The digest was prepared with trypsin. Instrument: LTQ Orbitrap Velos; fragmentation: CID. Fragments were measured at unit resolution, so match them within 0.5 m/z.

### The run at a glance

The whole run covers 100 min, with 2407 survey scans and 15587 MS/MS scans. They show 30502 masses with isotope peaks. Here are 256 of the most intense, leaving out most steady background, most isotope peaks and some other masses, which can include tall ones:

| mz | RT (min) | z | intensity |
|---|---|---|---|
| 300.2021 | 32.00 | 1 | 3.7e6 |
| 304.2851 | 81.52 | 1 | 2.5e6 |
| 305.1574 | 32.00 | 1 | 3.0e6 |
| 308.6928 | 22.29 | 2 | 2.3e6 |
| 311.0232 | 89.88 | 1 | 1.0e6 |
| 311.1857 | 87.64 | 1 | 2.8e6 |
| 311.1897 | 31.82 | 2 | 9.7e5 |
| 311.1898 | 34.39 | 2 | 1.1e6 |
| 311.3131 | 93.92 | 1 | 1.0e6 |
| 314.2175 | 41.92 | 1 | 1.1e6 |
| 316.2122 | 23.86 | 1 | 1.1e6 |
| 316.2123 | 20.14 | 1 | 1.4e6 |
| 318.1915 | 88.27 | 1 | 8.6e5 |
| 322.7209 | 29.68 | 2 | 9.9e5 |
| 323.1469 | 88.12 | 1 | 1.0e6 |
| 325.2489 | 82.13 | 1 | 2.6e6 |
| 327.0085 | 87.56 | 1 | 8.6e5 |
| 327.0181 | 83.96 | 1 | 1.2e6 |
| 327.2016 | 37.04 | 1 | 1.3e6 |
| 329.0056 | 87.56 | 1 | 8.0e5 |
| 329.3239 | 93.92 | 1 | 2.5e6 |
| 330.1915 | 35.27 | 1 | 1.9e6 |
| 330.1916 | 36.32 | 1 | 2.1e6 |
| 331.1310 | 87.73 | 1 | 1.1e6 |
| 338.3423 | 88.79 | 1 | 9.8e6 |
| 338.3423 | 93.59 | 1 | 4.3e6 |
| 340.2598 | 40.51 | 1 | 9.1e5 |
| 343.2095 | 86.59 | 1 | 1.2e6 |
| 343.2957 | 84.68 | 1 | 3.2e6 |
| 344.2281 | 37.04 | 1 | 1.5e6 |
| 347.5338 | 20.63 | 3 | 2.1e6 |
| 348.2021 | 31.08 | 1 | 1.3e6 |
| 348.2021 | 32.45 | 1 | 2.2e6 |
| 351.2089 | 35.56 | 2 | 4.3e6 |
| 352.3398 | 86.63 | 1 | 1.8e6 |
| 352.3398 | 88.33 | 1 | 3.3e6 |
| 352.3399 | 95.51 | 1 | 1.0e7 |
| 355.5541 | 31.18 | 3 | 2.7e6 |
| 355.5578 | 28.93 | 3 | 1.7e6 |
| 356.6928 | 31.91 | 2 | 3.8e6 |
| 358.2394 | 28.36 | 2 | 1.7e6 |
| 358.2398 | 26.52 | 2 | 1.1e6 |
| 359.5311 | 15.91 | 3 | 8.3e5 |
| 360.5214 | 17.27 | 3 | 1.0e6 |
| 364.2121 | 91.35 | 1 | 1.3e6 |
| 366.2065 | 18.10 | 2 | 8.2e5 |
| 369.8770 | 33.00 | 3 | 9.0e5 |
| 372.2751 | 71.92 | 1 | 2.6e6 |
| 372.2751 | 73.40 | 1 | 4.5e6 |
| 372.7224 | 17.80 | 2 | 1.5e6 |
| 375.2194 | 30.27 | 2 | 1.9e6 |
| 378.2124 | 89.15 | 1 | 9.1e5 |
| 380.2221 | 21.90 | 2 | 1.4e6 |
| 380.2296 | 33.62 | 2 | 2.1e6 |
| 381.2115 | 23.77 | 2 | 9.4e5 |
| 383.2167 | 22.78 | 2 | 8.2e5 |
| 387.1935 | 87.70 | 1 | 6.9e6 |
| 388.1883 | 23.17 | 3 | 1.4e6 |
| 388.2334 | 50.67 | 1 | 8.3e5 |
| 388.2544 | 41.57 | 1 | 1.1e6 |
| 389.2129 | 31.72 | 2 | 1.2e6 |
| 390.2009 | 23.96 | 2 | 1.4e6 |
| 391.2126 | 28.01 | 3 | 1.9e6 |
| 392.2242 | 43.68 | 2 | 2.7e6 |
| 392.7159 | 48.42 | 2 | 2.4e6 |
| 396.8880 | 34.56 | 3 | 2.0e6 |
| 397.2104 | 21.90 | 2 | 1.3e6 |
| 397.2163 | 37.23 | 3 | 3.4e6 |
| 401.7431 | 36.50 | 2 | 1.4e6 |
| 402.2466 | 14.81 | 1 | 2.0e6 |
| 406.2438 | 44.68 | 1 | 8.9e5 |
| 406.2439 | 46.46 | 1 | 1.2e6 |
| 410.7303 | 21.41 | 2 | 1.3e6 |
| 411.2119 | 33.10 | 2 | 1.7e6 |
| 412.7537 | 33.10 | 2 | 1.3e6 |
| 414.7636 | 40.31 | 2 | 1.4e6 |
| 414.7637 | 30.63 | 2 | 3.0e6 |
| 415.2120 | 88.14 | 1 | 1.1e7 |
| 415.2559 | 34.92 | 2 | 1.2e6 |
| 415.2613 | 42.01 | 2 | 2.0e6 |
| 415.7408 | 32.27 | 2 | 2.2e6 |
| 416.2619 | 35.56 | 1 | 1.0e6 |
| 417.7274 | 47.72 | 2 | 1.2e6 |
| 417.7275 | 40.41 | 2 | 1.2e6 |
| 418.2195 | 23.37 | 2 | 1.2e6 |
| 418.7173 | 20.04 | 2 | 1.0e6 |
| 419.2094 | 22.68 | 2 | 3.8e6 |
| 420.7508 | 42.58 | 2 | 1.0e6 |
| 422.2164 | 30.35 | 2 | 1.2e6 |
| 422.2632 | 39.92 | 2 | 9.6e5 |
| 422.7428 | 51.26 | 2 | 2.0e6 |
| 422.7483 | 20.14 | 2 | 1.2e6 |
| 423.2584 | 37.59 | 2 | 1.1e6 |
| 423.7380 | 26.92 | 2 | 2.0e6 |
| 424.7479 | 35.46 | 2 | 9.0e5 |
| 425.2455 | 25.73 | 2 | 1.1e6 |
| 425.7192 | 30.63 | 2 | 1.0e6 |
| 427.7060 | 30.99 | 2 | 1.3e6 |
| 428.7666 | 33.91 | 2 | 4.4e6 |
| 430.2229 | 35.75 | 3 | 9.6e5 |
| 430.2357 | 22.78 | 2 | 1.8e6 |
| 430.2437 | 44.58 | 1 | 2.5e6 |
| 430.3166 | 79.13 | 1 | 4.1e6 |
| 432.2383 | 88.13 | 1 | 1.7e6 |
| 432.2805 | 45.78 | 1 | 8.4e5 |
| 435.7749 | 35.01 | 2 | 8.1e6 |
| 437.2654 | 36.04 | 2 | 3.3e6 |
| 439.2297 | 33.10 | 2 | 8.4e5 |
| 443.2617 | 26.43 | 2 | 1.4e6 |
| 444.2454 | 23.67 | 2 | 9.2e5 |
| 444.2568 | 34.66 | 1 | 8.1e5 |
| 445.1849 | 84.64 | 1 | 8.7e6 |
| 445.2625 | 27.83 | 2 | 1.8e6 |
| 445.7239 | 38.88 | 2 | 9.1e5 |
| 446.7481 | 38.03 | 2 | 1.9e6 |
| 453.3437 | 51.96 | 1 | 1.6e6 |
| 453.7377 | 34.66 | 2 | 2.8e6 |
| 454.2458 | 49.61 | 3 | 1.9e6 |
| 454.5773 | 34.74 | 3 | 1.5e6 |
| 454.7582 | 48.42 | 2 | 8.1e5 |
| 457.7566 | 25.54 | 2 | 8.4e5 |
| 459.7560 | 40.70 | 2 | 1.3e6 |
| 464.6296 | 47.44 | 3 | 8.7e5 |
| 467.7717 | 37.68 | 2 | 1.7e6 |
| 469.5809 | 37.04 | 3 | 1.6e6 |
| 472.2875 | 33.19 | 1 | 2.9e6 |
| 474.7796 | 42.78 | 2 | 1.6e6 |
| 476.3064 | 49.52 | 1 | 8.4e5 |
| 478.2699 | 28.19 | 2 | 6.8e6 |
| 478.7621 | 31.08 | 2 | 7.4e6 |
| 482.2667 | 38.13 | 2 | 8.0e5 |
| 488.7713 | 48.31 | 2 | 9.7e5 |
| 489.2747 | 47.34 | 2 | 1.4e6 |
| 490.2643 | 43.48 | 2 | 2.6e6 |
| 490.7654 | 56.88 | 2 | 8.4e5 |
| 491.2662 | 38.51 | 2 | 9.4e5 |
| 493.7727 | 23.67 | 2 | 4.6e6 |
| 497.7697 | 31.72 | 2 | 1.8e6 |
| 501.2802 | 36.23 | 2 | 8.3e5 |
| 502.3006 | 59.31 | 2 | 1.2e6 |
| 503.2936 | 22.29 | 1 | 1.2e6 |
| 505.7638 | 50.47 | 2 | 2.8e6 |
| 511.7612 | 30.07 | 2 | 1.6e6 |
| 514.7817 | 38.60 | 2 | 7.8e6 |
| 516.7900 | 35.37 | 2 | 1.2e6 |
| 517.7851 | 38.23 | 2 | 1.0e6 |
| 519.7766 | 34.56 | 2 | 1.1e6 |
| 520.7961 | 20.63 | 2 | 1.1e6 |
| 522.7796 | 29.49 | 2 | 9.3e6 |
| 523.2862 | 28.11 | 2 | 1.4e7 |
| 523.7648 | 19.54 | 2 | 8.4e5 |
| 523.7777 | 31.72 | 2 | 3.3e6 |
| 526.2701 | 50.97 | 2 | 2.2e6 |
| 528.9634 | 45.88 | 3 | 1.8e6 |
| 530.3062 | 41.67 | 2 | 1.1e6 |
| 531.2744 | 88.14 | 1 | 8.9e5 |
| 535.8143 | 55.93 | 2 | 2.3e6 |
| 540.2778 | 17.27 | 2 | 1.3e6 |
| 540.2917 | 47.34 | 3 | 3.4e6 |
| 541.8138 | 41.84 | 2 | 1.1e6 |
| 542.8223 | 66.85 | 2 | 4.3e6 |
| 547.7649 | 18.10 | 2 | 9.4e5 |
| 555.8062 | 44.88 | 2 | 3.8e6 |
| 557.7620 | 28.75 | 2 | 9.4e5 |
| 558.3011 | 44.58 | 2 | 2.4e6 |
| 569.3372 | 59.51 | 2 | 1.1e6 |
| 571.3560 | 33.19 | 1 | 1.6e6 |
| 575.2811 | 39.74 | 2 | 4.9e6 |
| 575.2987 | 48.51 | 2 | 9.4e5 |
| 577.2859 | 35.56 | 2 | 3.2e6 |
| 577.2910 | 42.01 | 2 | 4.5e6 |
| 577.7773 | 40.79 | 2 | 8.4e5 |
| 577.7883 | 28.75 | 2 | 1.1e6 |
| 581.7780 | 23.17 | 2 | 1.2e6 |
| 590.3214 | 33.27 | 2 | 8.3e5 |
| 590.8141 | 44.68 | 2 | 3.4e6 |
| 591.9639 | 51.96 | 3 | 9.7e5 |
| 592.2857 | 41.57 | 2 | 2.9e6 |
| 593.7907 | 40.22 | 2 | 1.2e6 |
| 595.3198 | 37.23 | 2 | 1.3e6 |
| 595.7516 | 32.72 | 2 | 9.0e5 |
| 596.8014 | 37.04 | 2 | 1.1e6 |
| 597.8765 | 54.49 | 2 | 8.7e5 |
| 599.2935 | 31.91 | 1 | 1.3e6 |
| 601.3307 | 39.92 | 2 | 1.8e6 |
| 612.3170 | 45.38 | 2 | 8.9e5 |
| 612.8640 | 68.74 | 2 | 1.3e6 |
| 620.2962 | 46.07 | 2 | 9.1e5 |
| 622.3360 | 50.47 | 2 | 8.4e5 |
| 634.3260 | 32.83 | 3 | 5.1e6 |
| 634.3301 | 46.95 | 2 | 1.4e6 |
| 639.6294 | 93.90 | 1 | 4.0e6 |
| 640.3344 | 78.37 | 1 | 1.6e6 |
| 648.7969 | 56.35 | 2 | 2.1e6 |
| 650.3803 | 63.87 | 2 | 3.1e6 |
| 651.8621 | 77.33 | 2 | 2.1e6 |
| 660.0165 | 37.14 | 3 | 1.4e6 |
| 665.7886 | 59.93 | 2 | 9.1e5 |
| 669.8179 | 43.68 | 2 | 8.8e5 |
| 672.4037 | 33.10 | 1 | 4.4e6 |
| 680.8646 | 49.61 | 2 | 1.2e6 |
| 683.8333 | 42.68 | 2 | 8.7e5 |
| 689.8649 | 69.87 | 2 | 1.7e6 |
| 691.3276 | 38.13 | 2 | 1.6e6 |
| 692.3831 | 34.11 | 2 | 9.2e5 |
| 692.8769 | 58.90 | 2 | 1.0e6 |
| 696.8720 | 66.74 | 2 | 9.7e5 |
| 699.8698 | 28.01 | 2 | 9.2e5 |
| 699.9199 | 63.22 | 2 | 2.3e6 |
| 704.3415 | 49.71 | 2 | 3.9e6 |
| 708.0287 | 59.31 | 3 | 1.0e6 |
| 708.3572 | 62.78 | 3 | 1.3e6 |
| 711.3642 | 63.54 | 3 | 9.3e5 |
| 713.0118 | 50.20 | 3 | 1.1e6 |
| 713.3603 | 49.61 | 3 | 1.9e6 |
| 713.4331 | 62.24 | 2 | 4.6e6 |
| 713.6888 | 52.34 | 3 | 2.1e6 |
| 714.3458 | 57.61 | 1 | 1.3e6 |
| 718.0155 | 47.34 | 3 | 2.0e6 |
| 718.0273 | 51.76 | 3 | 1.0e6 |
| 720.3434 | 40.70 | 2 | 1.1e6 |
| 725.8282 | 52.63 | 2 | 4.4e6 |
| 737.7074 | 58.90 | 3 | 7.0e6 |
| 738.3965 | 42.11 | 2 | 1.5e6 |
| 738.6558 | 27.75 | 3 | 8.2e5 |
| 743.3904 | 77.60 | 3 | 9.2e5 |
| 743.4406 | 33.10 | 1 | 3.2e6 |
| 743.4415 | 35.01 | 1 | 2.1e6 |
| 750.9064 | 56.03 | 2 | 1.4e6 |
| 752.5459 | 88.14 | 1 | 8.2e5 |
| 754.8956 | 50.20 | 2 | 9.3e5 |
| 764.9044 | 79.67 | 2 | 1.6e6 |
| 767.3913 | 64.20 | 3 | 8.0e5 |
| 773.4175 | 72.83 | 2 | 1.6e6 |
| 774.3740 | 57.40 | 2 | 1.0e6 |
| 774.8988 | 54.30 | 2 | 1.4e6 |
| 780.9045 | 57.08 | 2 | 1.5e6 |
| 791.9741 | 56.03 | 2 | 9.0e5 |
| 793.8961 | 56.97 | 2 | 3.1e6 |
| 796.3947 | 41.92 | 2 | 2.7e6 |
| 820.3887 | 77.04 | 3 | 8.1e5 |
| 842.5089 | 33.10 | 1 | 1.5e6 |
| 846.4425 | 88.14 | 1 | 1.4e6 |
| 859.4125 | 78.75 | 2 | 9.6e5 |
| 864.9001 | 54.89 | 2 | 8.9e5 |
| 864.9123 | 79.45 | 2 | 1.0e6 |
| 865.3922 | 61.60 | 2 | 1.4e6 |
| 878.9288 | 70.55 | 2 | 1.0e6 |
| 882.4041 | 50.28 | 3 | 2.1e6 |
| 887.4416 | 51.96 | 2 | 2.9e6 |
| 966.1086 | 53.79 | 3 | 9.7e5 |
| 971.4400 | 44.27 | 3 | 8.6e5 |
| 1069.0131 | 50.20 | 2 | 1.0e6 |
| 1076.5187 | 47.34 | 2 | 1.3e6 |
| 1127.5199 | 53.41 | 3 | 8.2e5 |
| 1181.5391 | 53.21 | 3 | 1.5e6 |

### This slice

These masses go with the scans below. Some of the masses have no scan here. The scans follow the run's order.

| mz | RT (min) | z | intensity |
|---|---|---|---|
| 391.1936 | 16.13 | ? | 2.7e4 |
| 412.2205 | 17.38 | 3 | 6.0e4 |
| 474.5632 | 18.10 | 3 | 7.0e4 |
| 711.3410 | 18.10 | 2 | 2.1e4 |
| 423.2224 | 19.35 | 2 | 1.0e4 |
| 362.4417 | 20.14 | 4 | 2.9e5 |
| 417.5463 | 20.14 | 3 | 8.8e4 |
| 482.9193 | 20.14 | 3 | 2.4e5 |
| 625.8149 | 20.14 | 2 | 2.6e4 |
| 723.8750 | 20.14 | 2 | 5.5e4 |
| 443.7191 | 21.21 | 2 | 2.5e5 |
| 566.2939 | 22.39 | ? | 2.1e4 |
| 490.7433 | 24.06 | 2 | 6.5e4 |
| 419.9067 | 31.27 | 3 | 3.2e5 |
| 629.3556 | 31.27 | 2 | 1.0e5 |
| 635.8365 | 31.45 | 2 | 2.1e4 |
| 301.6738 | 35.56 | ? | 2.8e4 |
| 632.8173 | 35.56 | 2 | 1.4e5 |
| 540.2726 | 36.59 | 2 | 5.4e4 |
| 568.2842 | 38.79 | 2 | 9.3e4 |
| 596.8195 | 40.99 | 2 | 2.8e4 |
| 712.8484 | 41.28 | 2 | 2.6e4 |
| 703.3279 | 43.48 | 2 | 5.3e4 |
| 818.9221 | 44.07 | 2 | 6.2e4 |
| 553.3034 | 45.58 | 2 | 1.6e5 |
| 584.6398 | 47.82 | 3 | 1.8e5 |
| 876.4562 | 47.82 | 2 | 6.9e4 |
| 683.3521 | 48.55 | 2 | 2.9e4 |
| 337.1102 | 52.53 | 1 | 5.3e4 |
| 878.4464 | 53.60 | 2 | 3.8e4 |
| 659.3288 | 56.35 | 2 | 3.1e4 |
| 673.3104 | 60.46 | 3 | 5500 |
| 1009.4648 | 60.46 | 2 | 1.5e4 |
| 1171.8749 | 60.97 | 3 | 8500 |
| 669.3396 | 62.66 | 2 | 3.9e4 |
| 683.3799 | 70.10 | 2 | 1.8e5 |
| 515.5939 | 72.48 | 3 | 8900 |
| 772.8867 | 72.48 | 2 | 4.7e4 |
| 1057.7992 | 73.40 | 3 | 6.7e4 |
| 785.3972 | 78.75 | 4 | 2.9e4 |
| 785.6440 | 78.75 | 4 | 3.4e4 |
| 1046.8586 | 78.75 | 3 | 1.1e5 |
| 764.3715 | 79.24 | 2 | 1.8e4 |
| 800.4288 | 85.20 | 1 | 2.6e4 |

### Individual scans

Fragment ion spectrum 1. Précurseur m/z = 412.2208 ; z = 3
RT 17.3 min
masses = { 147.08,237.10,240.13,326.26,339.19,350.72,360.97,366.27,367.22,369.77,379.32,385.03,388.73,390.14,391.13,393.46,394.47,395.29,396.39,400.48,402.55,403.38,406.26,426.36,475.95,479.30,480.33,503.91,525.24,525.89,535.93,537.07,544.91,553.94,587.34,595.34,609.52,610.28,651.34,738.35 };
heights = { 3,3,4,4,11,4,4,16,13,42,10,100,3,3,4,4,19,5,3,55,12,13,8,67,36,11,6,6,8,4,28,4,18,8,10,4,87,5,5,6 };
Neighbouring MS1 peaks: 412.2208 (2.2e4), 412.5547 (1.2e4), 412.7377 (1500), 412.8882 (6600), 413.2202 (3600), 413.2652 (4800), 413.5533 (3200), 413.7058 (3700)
Fragment ions: 147.08: y1, 651.34: y5, 326.26: y5++, 738.35: y6, 426.36: y7++, 475.95: y8++, 525.24: y9++, 553.94: y10++, 391.13: y3-H2O, 366.27: b4-H2O, 479.30: b5-H2O, 535.93: b10-H2O++, 369.77: y6++ or y10+++, 544.91: b10++ or y10-H2O++
Rank 1: QGVVISNKM[+15.9949]DK 0.98

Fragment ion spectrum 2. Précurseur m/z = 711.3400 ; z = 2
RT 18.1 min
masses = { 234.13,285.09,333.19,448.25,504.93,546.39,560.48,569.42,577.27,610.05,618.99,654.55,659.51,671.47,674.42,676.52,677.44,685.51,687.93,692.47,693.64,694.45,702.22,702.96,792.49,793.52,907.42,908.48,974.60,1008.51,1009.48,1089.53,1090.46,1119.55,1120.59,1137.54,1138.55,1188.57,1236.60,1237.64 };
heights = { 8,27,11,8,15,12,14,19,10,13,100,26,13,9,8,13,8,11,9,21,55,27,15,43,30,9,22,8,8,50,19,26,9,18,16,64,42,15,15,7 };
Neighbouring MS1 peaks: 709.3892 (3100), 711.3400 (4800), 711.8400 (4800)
Fragment ions: 234.13: y2, 333.19: y3, 448.25: y4, 577.27: y5, 792.49: y7, 907.42: y8, 1008.51: y9, 504.93: y9++, 1137.54: y10, 569.42: y10++, 1236.60: y11, 618.99: y11++, 654.55: y12++, 285.09: b3, 974.60: b9, 1089.53: b10, 1188.57: b11, 1119.55: y10-H2O, 610.05: y11-H2O++, 702.22: precursor-H2O++, 793.52: y7 13C, 908.48: y8 13C, 1009.48: y9 13C, 1090.46: b10 13C, 1120.59: y10-H2O 13C, 1138.55: y10 13C, 1237.64: y11 13C
Rank 1: NAVETDSKEDVSK 0.99

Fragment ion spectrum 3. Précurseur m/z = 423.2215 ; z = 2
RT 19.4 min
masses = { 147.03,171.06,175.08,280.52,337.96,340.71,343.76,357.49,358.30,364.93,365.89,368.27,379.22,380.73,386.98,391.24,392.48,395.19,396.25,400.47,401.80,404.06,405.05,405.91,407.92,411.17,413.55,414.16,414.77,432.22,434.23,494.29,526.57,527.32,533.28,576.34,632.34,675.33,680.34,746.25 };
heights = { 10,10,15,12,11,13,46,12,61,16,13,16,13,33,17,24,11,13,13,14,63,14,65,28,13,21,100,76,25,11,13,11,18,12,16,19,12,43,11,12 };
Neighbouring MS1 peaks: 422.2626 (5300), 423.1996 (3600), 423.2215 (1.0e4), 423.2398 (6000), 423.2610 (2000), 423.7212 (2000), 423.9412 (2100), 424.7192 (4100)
Fragment ions: no ion series assigned
Rank 1: no peptide assigned

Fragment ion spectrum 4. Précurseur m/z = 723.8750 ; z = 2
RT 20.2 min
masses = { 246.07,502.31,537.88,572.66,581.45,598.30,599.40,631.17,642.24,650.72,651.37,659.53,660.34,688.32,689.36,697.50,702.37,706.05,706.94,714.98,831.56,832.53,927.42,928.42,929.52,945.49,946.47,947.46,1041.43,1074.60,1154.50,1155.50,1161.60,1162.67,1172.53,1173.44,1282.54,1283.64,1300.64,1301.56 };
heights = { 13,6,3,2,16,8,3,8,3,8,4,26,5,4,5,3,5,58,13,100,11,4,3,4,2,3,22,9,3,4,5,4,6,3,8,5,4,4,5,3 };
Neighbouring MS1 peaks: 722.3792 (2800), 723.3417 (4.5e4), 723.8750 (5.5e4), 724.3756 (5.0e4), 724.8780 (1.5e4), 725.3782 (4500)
Fragment ions: 502.31: y4, 702.37: y6, 831.56: y7, 946.47: y8, 1074.60: y9, 537.88: y9++, 1161.60: y10, 581.45: y10++, 659.53: y12++, 945.49: b9, 1172.53: b11, 598.30: b6-H2O, 927.42: b9-H2O, 1041.43: b10-H2O, 1154.50: b11-H2O, 1282.54: b12-H2O, 650.72: b12++ or y12-H2O++, 714.98: precursor-H2O++, 832.53: y7 13C, 947.46: y8 13C, 1162.67: y10 13C, 1173.44: b11 13C
Rank 1: EGVSKDEAENLKK 0.99

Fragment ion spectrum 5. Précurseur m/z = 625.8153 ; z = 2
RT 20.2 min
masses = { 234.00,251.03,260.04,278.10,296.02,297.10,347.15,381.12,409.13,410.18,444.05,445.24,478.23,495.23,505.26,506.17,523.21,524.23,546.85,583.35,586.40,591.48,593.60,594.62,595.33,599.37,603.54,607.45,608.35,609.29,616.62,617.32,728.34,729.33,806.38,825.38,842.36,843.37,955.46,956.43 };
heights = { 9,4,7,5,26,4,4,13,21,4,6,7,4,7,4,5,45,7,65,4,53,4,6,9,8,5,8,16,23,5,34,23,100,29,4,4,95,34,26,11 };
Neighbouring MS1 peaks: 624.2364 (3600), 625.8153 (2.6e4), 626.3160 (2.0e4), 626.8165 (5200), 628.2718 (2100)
Fragment ions: 445.24: y4, 728.34: y7, 842.36: y8, 955.46: y9, 478.23: y9++, 546.85: y10++, 296.02: b3, 409.13: b4, 523.21: b5, 806.38: b8, 825.38: y8-NH3, 278.10: b3-H2O, 505.26: b5-H2O, 506.17: b5-NH3, 381.12: a4, 495.23: a5, 616.62: precursor-H2O++, 410.18: b4 13C, 524.23: b5 13C, 729.33: y7 13C, 843.37: y8 13C, 956.43: y9 13C
Rank 1: GTHINPGENVGR 0.90

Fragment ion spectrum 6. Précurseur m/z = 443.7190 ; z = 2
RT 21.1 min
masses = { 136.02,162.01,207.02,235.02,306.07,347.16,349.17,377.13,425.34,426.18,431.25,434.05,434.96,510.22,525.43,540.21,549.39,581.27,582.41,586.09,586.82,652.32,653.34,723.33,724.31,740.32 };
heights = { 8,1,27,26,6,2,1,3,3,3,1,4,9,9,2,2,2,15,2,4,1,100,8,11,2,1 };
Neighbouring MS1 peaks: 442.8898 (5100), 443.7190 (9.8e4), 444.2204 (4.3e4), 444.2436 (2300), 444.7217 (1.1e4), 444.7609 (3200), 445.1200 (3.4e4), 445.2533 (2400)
Fragment ions: 347.16: y3, 510.22: y4, 581.27: y5, 652.32: y6, 723.33: y7, 235.02: b2, 306.07: b3, 377.13: b4, 540.21: b5, 740.32: b7, 207.02: a2, 434.96: precursor-H2O++, 582.41: y5 13C, 653.34: y6 13C, 724.31: y7 13C
Rank 1: YAAAYAEK 0.99

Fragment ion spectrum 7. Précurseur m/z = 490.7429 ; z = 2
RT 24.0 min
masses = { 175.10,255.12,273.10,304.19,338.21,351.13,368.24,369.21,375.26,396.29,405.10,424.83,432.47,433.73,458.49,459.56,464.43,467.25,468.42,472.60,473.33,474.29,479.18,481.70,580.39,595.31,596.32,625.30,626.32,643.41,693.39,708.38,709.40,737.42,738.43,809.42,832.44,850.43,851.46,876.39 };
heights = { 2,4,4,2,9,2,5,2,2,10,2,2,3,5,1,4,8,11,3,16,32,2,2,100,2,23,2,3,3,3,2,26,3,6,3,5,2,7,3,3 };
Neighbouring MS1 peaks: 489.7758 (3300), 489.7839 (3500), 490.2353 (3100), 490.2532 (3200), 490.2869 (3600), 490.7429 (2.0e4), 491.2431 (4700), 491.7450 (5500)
Fragment ions: 175.10: y1, 338.21: y2, 467.25: y3, 595.31: y4, 708.38: y5, 809.42: y6, 433.73: y7++, 273.10: b3, 643.41: b6, 396.29: y6-H2O++, 255.12: b3-H2O, 368.24: b4-H2O, 625.30: b6-H2O, 481.70: precursor-H2O++, 468.42: y3 13C, 596.32: y4 13C, 709.40: y5 13C
Rank 1: NGTLQEYR 0.99

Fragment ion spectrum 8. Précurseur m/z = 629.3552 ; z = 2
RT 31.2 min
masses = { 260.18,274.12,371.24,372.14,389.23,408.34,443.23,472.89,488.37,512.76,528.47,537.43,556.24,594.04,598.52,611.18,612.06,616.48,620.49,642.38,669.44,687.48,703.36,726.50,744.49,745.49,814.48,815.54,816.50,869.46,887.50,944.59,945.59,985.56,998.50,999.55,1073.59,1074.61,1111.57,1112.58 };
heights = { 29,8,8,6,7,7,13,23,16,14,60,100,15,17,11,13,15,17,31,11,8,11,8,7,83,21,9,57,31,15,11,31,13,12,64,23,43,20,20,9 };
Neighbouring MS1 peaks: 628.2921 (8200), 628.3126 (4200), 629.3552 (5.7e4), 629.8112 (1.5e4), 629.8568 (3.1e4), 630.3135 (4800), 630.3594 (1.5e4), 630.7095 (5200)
Fragment ions: 260.18: y2, 389.23: y3, 488.37: y4, 616.48: y5, 687.48: y6, 744.49: y7, 815.54: y8, 408.34: y8++, 944.59: y9, 472.89: y9++, 1073.59: y10, 537.43: y10++, 594.04: y11++, 443.23: b4, 642.38: b7, 869.46: b9, 998.50: b10, 1111.57: b11, 371.24: y3-H2O, 669.44: y6-H2O, 726.50: y7-H2O, 528.47: y10-H2O++, 620.49: precursor-H2O++, 745.49: y7 13C, 816.50: y8 13C, 945.59: y9 13C, 999.55: b10 13C, 1074.61: y10 13C, 1112.58: b11 13C
Rank 1: AIEEAGAKVELK 0.99

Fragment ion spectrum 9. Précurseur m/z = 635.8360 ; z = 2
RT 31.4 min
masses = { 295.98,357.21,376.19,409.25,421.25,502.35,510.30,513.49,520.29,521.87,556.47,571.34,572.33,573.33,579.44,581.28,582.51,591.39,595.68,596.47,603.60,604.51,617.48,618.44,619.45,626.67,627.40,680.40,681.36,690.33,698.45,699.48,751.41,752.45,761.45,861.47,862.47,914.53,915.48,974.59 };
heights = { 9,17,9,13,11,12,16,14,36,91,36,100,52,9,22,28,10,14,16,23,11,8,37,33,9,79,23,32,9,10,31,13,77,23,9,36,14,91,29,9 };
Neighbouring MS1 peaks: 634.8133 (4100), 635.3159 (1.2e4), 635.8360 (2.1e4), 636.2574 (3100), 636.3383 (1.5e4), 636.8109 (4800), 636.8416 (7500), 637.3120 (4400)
Fragment ions: 510.30: y4, 581.28: y5, 680.40: y6, 751.41: y7, 376.19: y7++, 914.53: y8, 521.87: y9++, 579.44: y10++, 357.21: b3, 520.29: b4, 591.39: b5, 690.33: b6, 761.45: b7, 502.35: b4-H2O, 626.67: precursor-H2O++, 681.36: y6 13C, 752.45: y7 13C, 915.48: y8 13C
Rank 1: LDKYAVAYAEK 0.99

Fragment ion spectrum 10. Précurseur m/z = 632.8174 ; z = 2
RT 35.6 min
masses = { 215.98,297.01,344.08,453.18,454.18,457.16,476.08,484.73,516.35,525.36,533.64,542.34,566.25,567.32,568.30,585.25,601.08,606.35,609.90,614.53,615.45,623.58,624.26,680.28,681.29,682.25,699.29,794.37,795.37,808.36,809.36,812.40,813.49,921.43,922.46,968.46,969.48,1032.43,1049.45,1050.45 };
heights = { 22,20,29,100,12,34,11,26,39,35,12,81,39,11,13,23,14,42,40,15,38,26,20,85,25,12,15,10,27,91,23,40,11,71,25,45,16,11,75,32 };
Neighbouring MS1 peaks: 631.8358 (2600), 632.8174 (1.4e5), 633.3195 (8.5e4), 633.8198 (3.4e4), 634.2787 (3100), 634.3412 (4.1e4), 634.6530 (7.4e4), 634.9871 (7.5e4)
Fragment ions: 297.01: y2, 453.18: y3, 566.25: y4, 680.28: y5, 808.36: y6, 921.43: y7, 1049.45: y8, 525.36: y8++, 215.98: b2, 344.08: b3, 457.16: b4, 585.25: b5, 699.29: b6, 812.40: b7, 968.46: b8, 484.73: b8++, 542.34: b9++, 1032.43: y8-NH3, 568.30: b5-NH3, 794.37: b7-H2O, 795.37: b7-NH3, 623.58: precursor-H2O++, 454.18: y3 13C, 567.32: y4 13C, 809.36: y6 13C, 813.49: b7 13C, 922.46: y7 13C, 969.48: b8 13C, 1050.45: y8 13C
Rank 1: SQQLQNLRDY 0.99

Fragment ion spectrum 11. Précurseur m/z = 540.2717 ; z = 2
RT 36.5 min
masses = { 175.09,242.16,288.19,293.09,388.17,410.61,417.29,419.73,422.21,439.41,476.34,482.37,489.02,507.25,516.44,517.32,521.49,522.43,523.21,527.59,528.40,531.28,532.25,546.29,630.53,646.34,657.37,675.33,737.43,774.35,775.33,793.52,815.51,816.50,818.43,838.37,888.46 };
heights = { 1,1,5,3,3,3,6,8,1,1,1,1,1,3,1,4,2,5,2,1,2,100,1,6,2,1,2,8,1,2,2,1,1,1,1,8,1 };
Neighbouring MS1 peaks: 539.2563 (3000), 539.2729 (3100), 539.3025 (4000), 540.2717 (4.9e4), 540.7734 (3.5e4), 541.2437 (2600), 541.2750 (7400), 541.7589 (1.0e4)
Fragment ions: 175.09: y1, 288.19: y2, 417.29: y3, 546.29: y4, 675.33: y5, 838.37: y6, 419.73: y6++, 388.17: b3-NH3, 517.32: b4-NH3, 774.35: b6-H2O, 775.33: b6-NH3, 531.28: precursor-H2O++
Rank 1: QLYEEEIR 0.99

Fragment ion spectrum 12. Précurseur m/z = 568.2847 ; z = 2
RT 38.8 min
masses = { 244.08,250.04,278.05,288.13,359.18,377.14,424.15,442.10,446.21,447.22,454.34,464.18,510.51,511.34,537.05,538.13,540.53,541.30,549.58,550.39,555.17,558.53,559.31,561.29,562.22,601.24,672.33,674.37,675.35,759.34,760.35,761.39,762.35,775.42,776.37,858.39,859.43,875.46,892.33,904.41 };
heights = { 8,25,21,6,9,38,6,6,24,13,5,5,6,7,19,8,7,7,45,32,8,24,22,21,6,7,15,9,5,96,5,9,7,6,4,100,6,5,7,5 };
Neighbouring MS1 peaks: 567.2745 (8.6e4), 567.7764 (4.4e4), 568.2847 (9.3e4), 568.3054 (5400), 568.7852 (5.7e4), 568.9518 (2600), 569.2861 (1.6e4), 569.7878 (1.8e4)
Fragment ions: 244.08: y2, 601.24: y5, 672.33: y6, 759.34: y7, 858.39: y8, 511.34: y9++, 278.05: b2, 377.14: b3, 464.18: b4, 892.33: b8, 359.18: b3-H2O, 446.21: b4-H2O, 761.39: b7-H2O, 875.46: b8-NH3, 250.04: a2, 760.35: y7 13C, 859.43: y8 13C
Rank 1: NYVSAEDLPK 0.99

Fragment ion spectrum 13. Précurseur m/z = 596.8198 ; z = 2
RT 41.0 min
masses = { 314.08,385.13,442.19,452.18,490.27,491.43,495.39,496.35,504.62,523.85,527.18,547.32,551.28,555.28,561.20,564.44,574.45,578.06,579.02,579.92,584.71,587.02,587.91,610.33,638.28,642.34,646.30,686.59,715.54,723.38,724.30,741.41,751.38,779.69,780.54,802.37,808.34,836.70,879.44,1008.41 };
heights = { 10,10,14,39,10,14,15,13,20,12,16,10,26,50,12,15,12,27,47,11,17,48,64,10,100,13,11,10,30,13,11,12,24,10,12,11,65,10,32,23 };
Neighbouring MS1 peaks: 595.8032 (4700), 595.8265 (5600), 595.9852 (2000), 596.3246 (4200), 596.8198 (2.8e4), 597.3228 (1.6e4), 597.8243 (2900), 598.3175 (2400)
Fragment ions: 638.28: y5, 751.38: y6, 808.34: y7, 879.44: y8, 314.08: b3, 385.13: b4, 442.19: b5, 555.28: b6, 587.91: precursor-H2O++
Rank 1: ISLAGLFDSNR 0.99

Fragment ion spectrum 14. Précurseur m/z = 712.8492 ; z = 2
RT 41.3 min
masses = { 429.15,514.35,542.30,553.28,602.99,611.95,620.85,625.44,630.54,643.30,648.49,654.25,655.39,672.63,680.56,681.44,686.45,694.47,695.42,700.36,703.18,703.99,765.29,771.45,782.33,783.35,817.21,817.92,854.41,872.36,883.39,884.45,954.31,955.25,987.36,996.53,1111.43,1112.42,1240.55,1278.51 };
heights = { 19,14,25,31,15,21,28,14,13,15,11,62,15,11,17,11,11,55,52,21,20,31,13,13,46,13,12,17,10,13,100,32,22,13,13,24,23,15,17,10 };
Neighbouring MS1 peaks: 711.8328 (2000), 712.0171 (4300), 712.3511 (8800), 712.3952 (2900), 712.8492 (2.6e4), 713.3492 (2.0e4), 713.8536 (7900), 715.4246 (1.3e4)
Fragment ions: 553.28: y4, 654.25: y5, 782.33: y6, 883.39: y7, 996.53: y8, 1111.43: y9, 1240.55: y10, 620.85: y10++, 429.15: b4, 542.30: b5, 643.30: b6, 771.45: b7, 872.36: b8, 987.36: b9, 1278.51: b11, 765.29: y6-NH3, 611.95: y10-H2O++, 854.41: b8-H2O, 514.35: a5, 703.99: precursor-H2O++, 655.39: y5 13C, 783.35: y6 13C, 884.45: y7 13C, 1112.42: y9 13C
Rank 1: LAEDLTQTDQYK 0.99

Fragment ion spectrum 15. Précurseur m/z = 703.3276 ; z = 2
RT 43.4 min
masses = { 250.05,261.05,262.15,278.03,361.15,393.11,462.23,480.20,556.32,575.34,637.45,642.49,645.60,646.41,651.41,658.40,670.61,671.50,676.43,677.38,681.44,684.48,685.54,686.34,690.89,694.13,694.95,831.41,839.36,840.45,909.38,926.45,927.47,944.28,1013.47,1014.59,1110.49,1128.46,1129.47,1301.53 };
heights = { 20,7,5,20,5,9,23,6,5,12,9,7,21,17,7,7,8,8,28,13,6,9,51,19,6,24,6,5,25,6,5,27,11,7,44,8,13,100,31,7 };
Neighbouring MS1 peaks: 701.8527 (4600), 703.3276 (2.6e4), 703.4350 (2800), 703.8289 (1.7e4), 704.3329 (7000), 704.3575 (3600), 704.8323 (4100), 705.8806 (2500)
Fragment ions: 262.15: y2, 361.15: y3, 462.23: y4, 575.34: y5, 676.43: y6, 839.36: y7, 926.45: y8, 1013.47: y9, 1128.46: y10, 278.03: b2, 393.11: b3, 480.20: b4, 831.41: b7, 944.28: b8, 658.40: y6-H2O, 909.38: y8-NH3, 1110.49: y10-H2O, 637.45: y11-H2O++, 261.05: b2-NH3, 250.05: a2, 694.13: precursor-H2O++, 677.38: y6 13C, 840.45: y7 13C, 927.47: y8 13C, 1014.59: y9 13C, 1129.47: y10 13C
Rank 1: NYDSSYTLTVDK 0.99

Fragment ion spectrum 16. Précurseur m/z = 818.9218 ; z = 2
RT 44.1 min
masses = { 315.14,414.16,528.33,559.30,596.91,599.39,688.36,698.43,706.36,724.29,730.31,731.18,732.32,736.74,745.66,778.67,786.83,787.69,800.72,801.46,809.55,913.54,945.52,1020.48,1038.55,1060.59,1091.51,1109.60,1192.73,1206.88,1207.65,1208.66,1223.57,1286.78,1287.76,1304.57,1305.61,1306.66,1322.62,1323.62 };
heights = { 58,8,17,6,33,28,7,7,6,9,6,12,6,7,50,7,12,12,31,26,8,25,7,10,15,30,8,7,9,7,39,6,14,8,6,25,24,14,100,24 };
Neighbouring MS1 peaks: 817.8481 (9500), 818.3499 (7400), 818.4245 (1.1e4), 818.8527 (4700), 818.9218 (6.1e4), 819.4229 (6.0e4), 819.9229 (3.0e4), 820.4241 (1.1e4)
Fragment ions: 315.14: y3, 414.16: y4, 528.33: y5, 599.39: y6, 698.43: y7, 913.54: y9, 1060.59: y10, 1207.65: y11, 1306.66: y12, 724.29: b7, 1038.55: b10, 1109.60: b11, 1223.57: b12, 1322.62: b13, 559.30: b6-H2O, 706.36: b7-H2O, 1020.48: b10-H2O, 1091.51: b11-H2O, 1304.57: b13-H2O, 1208.66: y11 13C, 1323.62: b13 13C
Rank 1: GTTAVM[+15.9949]FTNVANVPAK 0.90; else GTTAVM[+15.9949]FVNTANVPAK 0.10
More than one peptide fits the precursor and some of the fragments.

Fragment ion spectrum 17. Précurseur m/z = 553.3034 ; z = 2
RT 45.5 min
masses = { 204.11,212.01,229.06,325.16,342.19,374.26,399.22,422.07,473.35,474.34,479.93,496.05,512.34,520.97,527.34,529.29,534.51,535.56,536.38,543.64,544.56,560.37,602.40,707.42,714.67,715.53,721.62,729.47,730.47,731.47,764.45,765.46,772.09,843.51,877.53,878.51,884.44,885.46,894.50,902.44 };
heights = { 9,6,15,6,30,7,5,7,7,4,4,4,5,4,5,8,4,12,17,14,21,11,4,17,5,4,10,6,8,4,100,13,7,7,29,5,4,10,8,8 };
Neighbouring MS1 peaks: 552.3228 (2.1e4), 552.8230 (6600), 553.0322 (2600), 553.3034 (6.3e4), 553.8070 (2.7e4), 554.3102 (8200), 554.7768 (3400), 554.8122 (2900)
Fragment ions: 204.11: y2, 374.26: y4, 473.35: y5, 560.37: y6, 707.42: y7, 764.45: y8, 877.53: y9, 229.06: b2, 342.19: b3, 399.22: b4, 902.44: b9, 212.01: b2-NH3, 325.16: b3-NH3, 529.29: b5-NH3, 884.44: b9-H2O, 885.46: b9-NH3, 544.56: precursor-H2O++, 765.46: y8 13C, 878.51: y9 13C
Rank 1: NNLGFSVAVGK 0.99

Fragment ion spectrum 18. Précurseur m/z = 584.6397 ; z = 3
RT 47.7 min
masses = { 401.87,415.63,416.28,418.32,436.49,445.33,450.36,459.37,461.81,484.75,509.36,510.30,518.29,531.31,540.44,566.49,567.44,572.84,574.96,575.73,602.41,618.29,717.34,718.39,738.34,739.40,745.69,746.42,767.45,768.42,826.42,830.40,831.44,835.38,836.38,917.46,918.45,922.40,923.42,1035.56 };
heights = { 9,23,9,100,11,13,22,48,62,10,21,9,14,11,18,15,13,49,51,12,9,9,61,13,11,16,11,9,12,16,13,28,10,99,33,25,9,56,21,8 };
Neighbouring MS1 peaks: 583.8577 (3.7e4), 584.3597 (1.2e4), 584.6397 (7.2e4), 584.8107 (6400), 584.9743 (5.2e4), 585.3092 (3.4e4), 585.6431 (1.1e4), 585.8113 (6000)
Fragment ions: 738.34: y6, 835.38: y7, 418.32: y7++, 922.40: y8, 461.81: y8++, 1035.56: y9, 518.29: y9++, 531.31: b5, 618.29: b6, 717.34: b7, 830.40: b8, 415.63: b8++, 917.46: b9, 459.37: b9++, 509.36: y9-H2O++, 602.41: y11-H2O++, 450.36: b9-H2O++, 718.39: b7 13C, 831.44: b8 13C, 836.38: y7 13C, 918.45: b9 13C, 923.42: y8 13C
Rank 1: DKSTVSVLSPEVYAEK 0.90

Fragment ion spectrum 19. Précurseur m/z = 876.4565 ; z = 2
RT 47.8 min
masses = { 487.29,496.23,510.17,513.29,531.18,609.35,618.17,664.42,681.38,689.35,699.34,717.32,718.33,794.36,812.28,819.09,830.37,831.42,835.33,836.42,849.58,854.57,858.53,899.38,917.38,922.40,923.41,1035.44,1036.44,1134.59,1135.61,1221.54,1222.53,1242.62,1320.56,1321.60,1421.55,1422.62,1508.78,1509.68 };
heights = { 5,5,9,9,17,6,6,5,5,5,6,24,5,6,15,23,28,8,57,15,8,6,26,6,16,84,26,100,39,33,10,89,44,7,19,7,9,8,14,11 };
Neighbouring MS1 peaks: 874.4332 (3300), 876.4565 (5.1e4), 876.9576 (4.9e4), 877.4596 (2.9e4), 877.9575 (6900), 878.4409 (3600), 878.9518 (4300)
The same neutral mass as scan 18, at another charge and at about the same time. The peaks in common include scan 18's b5, b6, b7, b8, b9, y7, y8 and y9.
Fragment ions: 510.17: y4, 609.35: y5, 835.33: y7, 922.40: y8, 1035.44: y9, 1134.59: y10, 1221.54: y11, 1320.56: y12, 1421.55: y13, 1508.78: y14, 819.09: y15++, 531.18: b5, 618.17: b6, 717.32: b7, 830.37: b8, 917.38: b9, 1242.62: b12, 513.29: b5-H2O, 699.34: b7-H2O, 812.28: b8-H2O, 899.38: b9-H2O, 689.35: a7, 718.33: b7 13C, 831.42: b8 13C, 836.42: y7 13C, 923.41: y8 13C, 1036.44: y9 13C, 1135.61: y10 13C, 1222.53: y11 13C, 1321.60: y12 13C, 1422.62: y13 13C, 1509.68: y14 13C
Rank 1: DKSTVSVLSPEVYAEK 0.99

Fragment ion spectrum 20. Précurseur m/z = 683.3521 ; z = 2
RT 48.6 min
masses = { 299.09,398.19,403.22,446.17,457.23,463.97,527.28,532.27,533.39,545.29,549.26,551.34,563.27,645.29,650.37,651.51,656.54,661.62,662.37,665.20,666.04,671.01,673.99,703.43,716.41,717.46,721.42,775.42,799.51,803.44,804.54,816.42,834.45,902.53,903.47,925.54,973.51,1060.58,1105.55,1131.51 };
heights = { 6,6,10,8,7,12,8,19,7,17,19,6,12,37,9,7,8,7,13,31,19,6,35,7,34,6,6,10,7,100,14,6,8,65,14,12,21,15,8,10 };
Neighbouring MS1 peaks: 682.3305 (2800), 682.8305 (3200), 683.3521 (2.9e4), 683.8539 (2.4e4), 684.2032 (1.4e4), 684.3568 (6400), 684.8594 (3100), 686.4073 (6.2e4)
Fragment ions: 403.22: y5, 532.27: y6, 645.29: y7, 716.41: y8, 803.44: y9, 902.53: y10, 973.51: y11, 1060.58: y12, 1131.51: y13, 563.27: b6, 650.37: b7, 721.42: b8, 834.45: b9, 1105.55: b12, 446.17: b5-H2O, 545.29: b6-H2O, 703.43: b8-H2O, 816.42: b9-H2O, 673.99: precursor-H2O++, 533.39: y6 13C, 717.46: y8 13C, 804.54: y9 13C, 903.47: y10 13C
Rank 1: FSASAVSAIEAAGGK 0.99

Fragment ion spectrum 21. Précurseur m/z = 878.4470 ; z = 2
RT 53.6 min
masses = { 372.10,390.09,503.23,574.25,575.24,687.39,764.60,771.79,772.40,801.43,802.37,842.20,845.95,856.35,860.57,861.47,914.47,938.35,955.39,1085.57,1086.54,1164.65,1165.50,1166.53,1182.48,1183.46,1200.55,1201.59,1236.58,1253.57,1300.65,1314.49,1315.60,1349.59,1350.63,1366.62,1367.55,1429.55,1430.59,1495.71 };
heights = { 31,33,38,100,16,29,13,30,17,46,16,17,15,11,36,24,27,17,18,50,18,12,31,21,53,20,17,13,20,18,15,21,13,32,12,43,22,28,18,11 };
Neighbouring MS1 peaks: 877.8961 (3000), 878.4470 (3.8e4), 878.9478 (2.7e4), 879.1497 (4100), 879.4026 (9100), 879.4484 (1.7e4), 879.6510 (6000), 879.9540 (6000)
Fragment ions: 390.09: y3, 503.23: y4, 574.25: y5, 687.39: y6, 801.43: y7, 914.47: y8, 1085.57: y10, 1200.55: y11, 1314.49: y12, 1429.55: y13, 771.79: y14++, 842.20: b8, 955.39: b9, 1182.48: b11, 1253.57: b12, 1366.62: b13, 1495.71: b14, 372.10: y3-H2O, 938.35: b9-NH3, 1165.50: b11-NH3, 1236.58: b12-NH3, 1349.59: b13-NH3, 575.24: y5 13C, 802.37: y7 13C, 1086.54: y10 13C, 1166.53: b11-NH3 13C, 1183.46: b11 13C, 1201.59: y11 13C, 1315.60: y12 13C, 1350.63: b13-NH3 13C, 1367.55: b13 13C, 1430.59: y13 13C
Rank 1: VNIDNDGNLNIAIENK 0.99

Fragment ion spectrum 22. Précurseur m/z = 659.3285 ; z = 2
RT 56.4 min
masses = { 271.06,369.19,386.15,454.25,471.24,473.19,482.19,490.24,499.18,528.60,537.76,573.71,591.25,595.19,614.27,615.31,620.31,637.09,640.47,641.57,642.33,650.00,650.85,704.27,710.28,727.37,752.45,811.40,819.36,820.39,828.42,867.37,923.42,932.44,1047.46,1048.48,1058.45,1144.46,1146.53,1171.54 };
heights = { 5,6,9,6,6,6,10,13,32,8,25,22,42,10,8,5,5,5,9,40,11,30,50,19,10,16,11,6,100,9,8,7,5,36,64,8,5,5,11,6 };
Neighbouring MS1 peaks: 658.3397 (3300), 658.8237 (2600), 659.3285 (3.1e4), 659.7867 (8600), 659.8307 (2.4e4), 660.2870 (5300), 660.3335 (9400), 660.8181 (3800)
Fragment ions: 490.24: y4, 591.25: y5, 704.27: y6, 819.36: y7, 932.44: y8, 1047.46: y9, 1146.53: y10, 573.71: y10++, 271.06: b3, 386.15: b4, 499.18: b5, 614.27: b6, 727.37: b7, 828.42: b8, 1058.45: b10, 1171.54: b11, 473.19: y4-NH3, 369.19: b4-NH3, 482.19: b5-NH3, 710.28: b7-NH3, 811.40: b8-NH3, 471.24: a5, 820.39: y7 13C, 1048.48: y9 13C
Rank 1: GNVDIDITDDIK 0.99

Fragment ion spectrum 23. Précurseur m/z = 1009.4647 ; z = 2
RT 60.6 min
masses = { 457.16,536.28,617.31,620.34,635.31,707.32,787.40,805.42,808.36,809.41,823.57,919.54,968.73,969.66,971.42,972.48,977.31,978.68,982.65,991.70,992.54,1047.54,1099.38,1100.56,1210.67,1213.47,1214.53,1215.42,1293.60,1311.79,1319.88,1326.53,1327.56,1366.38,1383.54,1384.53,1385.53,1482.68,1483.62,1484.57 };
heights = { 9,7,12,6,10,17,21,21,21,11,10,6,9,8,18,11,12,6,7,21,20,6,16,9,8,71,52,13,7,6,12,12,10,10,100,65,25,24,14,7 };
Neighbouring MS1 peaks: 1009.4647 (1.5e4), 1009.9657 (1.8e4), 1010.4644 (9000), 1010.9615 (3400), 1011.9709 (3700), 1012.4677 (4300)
Fragment ions: 457.16: y3, 620.34: y4, 707.32: y5, 808.36: y6, 971.42: y7, 1099.38: y8, 1213.47: y9, 1326.53: y10, 1383.54: y11, 1482.68: y12, 823.57: y13++, 536.28: b5, 635.31: b6, 805.42: b8, 919.54: b9, 1047.54: b10, 1210.67: b11, 1311.79: b12, 617.31: b6-H2O, 787.40: b8-H2O, 1293.60: b12-H2O, 809.41: y6 13C, 972.48: y7 13C, 1100.56: y8 13C, 1214.53: y9 13C, 1327.56: y10 13C, 1384.53: y11 13C, 1483.62: y12 13C
Rank 1: GSIDYVGINQYTSYYM[+15.9949]K 0.99

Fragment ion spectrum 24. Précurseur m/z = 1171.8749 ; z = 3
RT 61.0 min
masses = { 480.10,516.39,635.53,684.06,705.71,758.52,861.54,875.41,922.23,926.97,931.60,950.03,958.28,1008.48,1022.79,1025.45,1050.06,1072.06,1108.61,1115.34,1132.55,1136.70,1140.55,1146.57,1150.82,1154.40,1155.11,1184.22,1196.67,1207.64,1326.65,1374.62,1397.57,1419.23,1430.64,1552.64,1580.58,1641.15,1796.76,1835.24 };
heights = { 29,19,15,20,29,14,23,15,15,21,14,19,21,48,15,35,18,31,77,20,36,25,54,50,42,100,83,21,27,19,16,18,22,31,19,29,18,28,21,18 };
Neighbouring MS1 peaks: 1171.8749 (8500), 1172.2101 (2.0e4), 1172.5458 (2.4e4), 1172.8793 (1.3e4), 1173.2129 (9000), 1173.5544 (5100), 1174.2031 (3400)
Fragment ions: no ion series assigned
Rank 1: no peptide assigned

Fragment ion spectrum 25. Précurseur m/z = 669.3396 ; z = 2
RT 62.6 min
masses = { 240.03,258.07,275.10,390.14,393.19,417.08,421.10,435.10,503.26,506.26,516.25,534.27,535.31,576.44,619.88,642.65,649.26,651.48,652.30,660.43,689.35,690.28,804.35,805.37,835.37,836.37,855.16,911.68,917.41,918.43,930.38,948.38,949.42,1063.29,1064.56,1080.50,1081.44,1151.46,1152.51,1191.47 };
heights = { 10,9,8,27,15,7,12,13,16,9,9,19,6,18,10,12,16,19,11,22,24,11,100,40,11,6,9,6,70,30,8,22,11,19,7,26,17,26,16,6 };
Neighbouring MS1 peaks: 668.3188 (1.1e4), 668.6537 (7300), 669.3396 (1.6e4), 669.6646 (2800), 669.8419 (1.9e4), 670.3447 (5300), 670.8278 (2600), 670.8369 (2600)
Fragment ions: 275.10: y2, 390.14: y3, 503.26: y4, 689.35: y5, 804.35: y6, 917.41: y7, 1080.50: y8, 1151.46: y9, 576.44: y9++, 619.88: y10++, 258.07: b3, 421.10: b4, 534.27: b5, 649.26: b6, 835.37: b7, 948.38: b8, 1191.47: b10, 240.03: b3-H2O, 516.25: b5-H2O, 930.38: b8-H2O, 393.19: a4, 506.26: a5, 660.43: precursor-H2O++, 535.31: b5 13C, 690.28: y5 13C, 805.37: y6 13C, 836.37: b7 13C, 918.43: y7 13C, 949.42: b8 13C, 1081.44: y8 13C, 1152.51: y9 13C
Rank 1: VSAYIDWIDQK 0.99

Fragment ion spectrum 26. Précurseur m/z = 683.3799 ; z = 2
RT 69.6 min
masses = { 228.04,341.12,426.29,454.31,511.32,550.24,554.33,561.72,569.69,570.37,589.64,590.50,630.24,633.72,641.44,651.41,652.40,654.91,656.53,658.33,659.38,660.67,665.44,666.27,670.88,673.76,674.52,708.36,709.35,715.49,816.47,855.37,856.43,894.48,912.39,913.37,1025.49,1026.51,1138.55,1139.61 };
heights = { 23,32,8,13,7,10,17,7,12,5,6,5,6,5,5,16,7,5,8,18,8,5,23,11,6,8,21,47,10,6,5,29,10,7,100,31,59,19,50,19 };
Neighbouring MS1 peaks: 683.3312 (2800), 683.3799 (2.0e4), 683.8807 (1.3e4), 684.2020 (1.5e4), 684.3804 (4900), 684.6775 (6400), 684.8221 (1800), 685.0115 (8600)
Fragment ions: 550.24: y4, 651.41: y5, 708.36: y6, 855.37: y7, 912.39: y8, 1025.49: y9, 1138.55: y10, 569.69: y10++, 633.72: y11++, 228.04: b2, 341.12: b3, 454.31: b4, 511.32: b5, 658.33: b6, 715.49: b7, 816.47: b8, 894.48: y8-H2O, 641.44: b6-NH3, 426.29: a4, 630.24: a6, 674.52: precursor-H2O++, 652.40: y5 13C, 659.38: b6 13C, 709.35: y6 13C, 856.43: y7 13C, 913.37: y8 13C, 1026.51: y9 13C, 1139.61: y10 13C
Rank 1: VQLIGFGTFEVR 0.99

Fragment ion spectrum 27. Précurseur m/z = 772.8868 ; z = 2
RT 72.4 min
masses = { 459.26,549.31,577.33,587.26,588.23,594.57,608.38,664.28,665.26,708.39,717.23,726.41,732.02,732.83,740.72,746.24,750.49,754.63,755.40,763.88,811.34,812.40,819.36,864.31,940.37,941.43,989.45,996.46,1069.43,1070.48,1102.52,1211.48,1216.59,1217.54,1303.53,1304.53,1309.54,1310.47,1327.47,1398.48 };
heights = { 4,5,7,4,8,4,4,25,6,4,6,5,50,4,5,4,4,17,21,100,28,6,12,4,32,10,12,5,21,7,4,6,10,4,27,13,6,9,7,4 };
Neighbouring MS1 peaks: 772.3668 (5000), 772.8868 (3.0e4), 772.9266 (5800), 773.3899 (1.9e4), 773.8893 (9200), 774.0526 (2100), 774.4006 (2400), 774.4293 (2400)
Fragment ions: 577.33: y5, 664.28: y6, 811.34: y7, 940.37: y8, 1069.43: y9, 1216.59: y10, 1303.53: y11, 1327.47: b11, 459.26: b4-NH3, 587.26: b5-H2O, 588.23: b5-NH3, 717.23: b6-NH3, 864.31: b7-NH3, 1211.48: b10-NH3, 1309.54: b11-H2O, 1310.47: b11-NH3, 763.88: precursor-H2O++, 665.26: y6 13C, 812.40: y7 13C, 941.43: y8 13C, 1070.48: y9 13C, 1217.54: y10 13C, 1304.53: y11 13C
Rank 1: QLSFEEFSM[+15.9949]LVAK 0.99

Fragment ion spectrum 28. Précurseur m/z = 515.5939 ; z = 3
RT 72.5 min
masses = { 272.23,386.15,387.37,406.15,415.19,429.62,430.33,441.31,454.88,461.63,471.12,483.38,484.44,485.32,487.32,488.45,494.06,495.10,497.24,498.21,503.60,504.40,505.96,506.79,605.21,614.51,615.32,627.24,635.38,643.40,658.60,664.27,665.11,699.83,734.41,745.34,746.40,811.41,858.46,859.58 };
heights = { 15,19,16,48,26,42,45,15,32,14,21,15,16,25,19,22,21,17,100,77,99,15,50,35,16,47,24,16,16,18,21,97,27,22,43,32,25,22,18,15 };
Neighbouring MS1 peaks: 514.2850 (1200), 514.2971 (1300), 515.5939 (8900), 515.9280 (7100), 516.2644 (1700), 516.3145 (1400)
Fragment ions: 430.33: y4, 811.41: y7, 406.15: y7++, 471.12: y8++, 605.21: b5, 734.41: b6, 441.31: b7++, 664.27: b11++ or y6, 699.83: b12++ or y12-H2O++
Rank 1: QLSFEEFSM[+15.9949]LVAK 0.90

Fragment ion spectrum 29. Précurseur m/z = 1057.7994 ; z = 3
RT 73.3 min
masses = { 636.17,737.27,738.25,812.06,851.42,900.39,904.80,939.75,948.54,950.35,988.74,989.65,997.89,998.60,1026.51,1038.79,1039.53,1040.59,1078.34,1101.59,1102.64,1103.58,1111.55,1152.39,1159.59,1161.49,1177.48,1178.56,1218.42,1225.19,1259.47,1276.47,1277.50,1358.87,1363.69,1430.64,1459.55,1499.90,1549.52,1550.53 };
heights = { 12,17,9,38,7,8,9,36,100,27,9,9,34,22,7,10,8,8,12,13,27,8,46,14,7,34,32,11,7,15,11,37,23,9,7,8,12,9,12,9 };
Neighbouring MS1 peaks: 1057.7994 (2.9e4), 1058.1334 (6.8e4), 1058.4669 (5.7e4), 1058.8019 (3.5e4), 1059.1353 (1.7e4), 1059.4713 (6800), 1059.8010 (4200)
Fragment ions: 636.17: y5, 737.27: y6, 900.39: y7, 1459.55: y12, 812.06: y13++, 904.80: y14++, 948.54: y15++, 997.89: y16++, 1111.55: y18++, 1161.49: y19++, 1225.19: y20++, 851.42: b7, 950.35: b8, 1078.34: b9, 1177.48: b10, 1276.47: b11, 1363.69: b12, 1549.52: b13, 1218.42: b20++, 1102.64: y18-H2O++, 1159.59: b10-H2O, 1152.39: y19-NH3++ or y19-H2O++, 1259.47: b11-NH3 or b21-H2O++, 738.25: y6 13C, 1178.56: b10 13C, 1277.50: b11 13C, 1550.53: b13 13C
Rank 1: IDDDTYQVQVVSWYDNENSYTSQM[+15.9949]VR 0.99

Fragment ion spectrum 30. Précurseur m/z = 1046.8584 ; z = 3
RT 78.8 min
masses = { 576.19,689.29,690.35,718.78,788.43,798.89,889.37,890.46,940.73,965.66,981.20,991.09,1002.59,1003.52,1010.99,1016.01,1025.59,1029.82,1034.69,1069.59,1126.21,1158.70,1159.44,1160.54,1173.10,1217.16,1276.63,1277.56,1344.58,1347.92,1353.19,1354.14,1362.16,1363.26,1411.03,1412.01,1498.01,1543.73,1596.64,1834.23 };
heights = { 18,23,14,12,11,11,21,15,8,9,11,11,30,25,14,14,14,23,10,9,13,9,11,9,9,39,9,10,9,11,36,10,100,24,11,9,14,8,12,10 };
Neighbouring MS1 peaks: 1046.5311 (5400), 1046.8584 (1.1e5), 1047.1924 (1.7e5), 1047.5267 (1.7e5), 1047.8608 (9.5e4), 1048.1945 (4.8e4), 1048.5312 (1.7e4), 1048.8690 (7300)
Fragment ions: 576.19: y5, 689.29: y6, 788.43: y7, 889.37: y8, 1002.59: y9, 1158.70: y11, 1344.58: y13, 1543.73: y15, 1362.16: y27++, 1411.03: y28++, 1276.63: b13, 991.09: b20++, 1159.44: b12-H2O, 890.46: y8 13C
Rank 1: AFVVPGFTDADGVGYVAQGEGVLTVIENGEK 0.90

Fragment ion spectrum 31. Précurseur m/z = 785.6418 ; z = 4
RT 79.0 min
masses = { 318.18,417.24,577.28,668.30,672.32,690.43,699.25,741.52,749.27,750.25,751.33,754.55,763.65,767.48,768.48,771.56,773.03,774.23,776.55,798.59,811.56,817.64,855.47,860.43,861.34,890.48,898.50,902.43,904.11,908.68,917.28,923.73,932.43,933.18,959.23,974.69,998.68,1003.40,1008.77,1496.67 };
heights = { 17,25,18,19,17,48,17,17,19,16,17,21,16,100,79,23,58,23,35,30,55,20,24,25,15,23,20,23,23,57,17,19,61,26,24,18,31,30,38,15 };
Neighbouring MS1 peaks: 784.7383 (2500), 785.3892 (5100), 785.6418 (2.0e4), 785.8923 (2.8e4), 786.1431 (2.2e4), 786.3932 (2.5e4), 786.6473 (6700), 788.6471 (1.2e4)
Fragment ions: 577.28: y5, 690.43: y6, 890.48: y8, 1003.40: y9, 773.03: y15++, 904.11: y17++, 932.43: y18++, 318.18: b3, 417.24: b4, 1496.67: b15, 749.27: b15++, 798.59: b16++, 672.32: y6-H2O, 923.73: y18-H2O++
Rank 1: AFVVPGFTDADGVGYVAQGEGVLTVIEN[+0.9840]GEK 0.85; else anything else 0.15

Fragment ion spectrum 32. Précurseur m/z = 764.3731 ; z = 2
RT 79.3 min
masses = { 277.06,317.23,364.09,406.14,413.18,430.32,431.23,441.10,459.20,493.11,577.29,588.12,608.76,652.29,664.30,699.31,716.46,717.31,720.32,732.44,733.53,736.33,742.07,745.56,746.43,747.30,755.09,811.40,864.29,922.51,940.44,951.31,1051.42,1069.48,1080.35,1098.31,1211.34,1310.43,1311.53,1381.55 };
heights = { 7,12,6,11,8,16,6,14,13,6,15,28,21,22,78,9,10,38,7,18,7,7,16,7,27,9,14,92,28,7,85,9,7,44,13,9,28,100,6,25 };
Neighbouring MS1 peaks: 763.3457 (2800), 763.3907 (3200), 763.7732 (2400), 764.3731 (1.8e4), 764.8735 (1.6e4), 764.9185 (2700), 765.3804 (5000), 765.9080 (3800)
Relative to scan 27, this peptide measures about 17.03 Da lighter. The peaks in common include scan 27's y5, y6, y7, y8 and y9. Moved by the same mass: that scan's b11 to 1310.43.
Fragment ions: 317.23: y3, 430.32: y4, 577.29: y5, 664.30: y6, 811.40: y7, 406.14: y7++, 940.44: y8, 1069.48: y9, 608.76: y10++, 652.29: y11++, 459.20: b4, 588.12: b5, 717.31: b6, 864.29: b7, 951.31: b8, 1098.31: b9, 1310.43: b11, 1381.55: b12, 413.18: y4-NH3, 922.51: y8-H2O, 1051.42: y9-H2O, 441.10: b4-H2O, 699.31: b6-H2O, 1080.35: b9-H2O, 755.09: precursor-H2O++, 1311.53: b11 13C
Rank 1: [-17.0265]-QLSFEEFSM[+15.9949]LVAK 0.99

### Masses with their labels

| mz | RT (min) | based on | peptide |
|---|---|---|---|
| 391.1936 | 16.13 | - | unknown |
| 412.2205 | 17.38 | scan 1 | QGVVISNKM[+15.9949]DK |
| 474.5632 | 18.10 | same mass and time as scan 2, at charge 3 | NAVETDSKEDVSK |
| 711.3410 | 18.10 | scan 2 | NAVETDSKEDVSK |
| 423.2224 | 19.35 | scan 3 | unknown |
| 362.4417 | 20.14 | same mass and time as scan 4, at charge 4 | EGVSKDEAENLKK |
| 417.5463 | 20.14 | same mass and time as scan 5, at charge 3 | GTHINPGENVGR |
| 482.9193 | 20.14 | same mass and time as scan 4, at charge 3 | EGVSKDEAENLKK |
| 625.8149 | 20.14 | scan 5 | GTHINPGENVGR |
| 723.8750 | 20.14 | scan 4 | EGVSKDEAENLKK |
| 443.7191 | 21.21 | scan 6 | YAAAYAEK |
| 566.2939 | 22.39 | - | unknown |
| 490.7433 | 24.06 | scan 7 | NGTLQEYR |
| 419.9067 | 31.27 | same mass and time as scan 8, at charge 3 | AIEEAGAKVELK |
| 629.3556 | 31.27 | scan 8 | AIEEAGAKVELK |
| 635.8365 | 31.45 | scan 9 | LDKYAVAYAEK |
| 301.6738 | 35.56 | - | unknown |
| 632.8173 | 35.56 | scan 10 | SQQLQNLRDY |
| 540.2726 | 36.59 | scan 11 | QLYEEEIR |
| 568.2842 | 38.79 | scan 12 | NYVSAEDLPK |
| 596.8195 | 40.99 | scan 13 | ISLAGLFDSNR |
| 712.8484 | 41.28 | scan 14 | LAEDLTQTDQYK |
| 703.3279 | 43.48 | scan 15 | NYDSSYTLTVDK |
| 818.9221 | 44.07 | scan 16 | GTTAVM[+15.9949]FTNVANVPAK |
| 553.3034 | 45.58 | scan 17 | NNLGFSVAVGK |
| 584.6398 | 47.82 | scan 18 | DKSTVSVLSPEVYAEK |
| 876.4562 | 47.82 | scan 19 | DKSTVSVLSPEVYAEK |
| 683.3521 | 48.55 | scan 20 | FSASAVSAIEAAGGK |
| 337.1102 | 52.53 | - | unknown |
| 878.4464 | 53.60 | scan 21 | VNIDNDGNLNIAIENK |
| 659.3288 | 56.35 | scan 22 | GNVDIDITDDIK |
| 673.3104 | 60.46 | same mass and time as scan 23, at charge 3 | GSIDYVGINQYTSYYM[+15.9949]K |
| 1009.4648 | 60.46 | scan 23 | GSIDYVGINQYTSYYM[+15.9949]K |
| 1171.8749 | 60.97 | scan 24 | unknown |
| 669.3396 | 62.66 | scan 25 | VSAYIDWIDQK |
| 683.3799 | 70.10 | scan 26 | VQLIGFGTFEVR |
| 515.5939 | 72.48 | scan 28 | QLSFEEFSM[+15.9949]LVAK |
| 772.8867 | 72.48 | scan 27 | QLSFEEFSM[+15.9949]LVAK |
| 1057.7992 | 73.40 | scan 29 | IDDDTYQVQVVSWYDNENSYTSQM[+15.9949]VR |
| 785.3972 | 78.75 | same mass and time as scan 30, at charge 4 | AFVVPGFTDADGVGYVAQGEGVLTVIENGEK |
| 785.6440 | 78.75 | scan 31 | AFVVPGFTDADGVGYVAQGEGVLTVIEN[+0.9840]GEK |
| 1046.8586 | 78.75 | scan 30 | AFVVPGFTDADGVGYVAQGEGVLTVIENGEK |
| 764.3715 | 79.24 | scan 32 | [-17.0265]-QLSFEEFSM[+15.9949]LVAK |
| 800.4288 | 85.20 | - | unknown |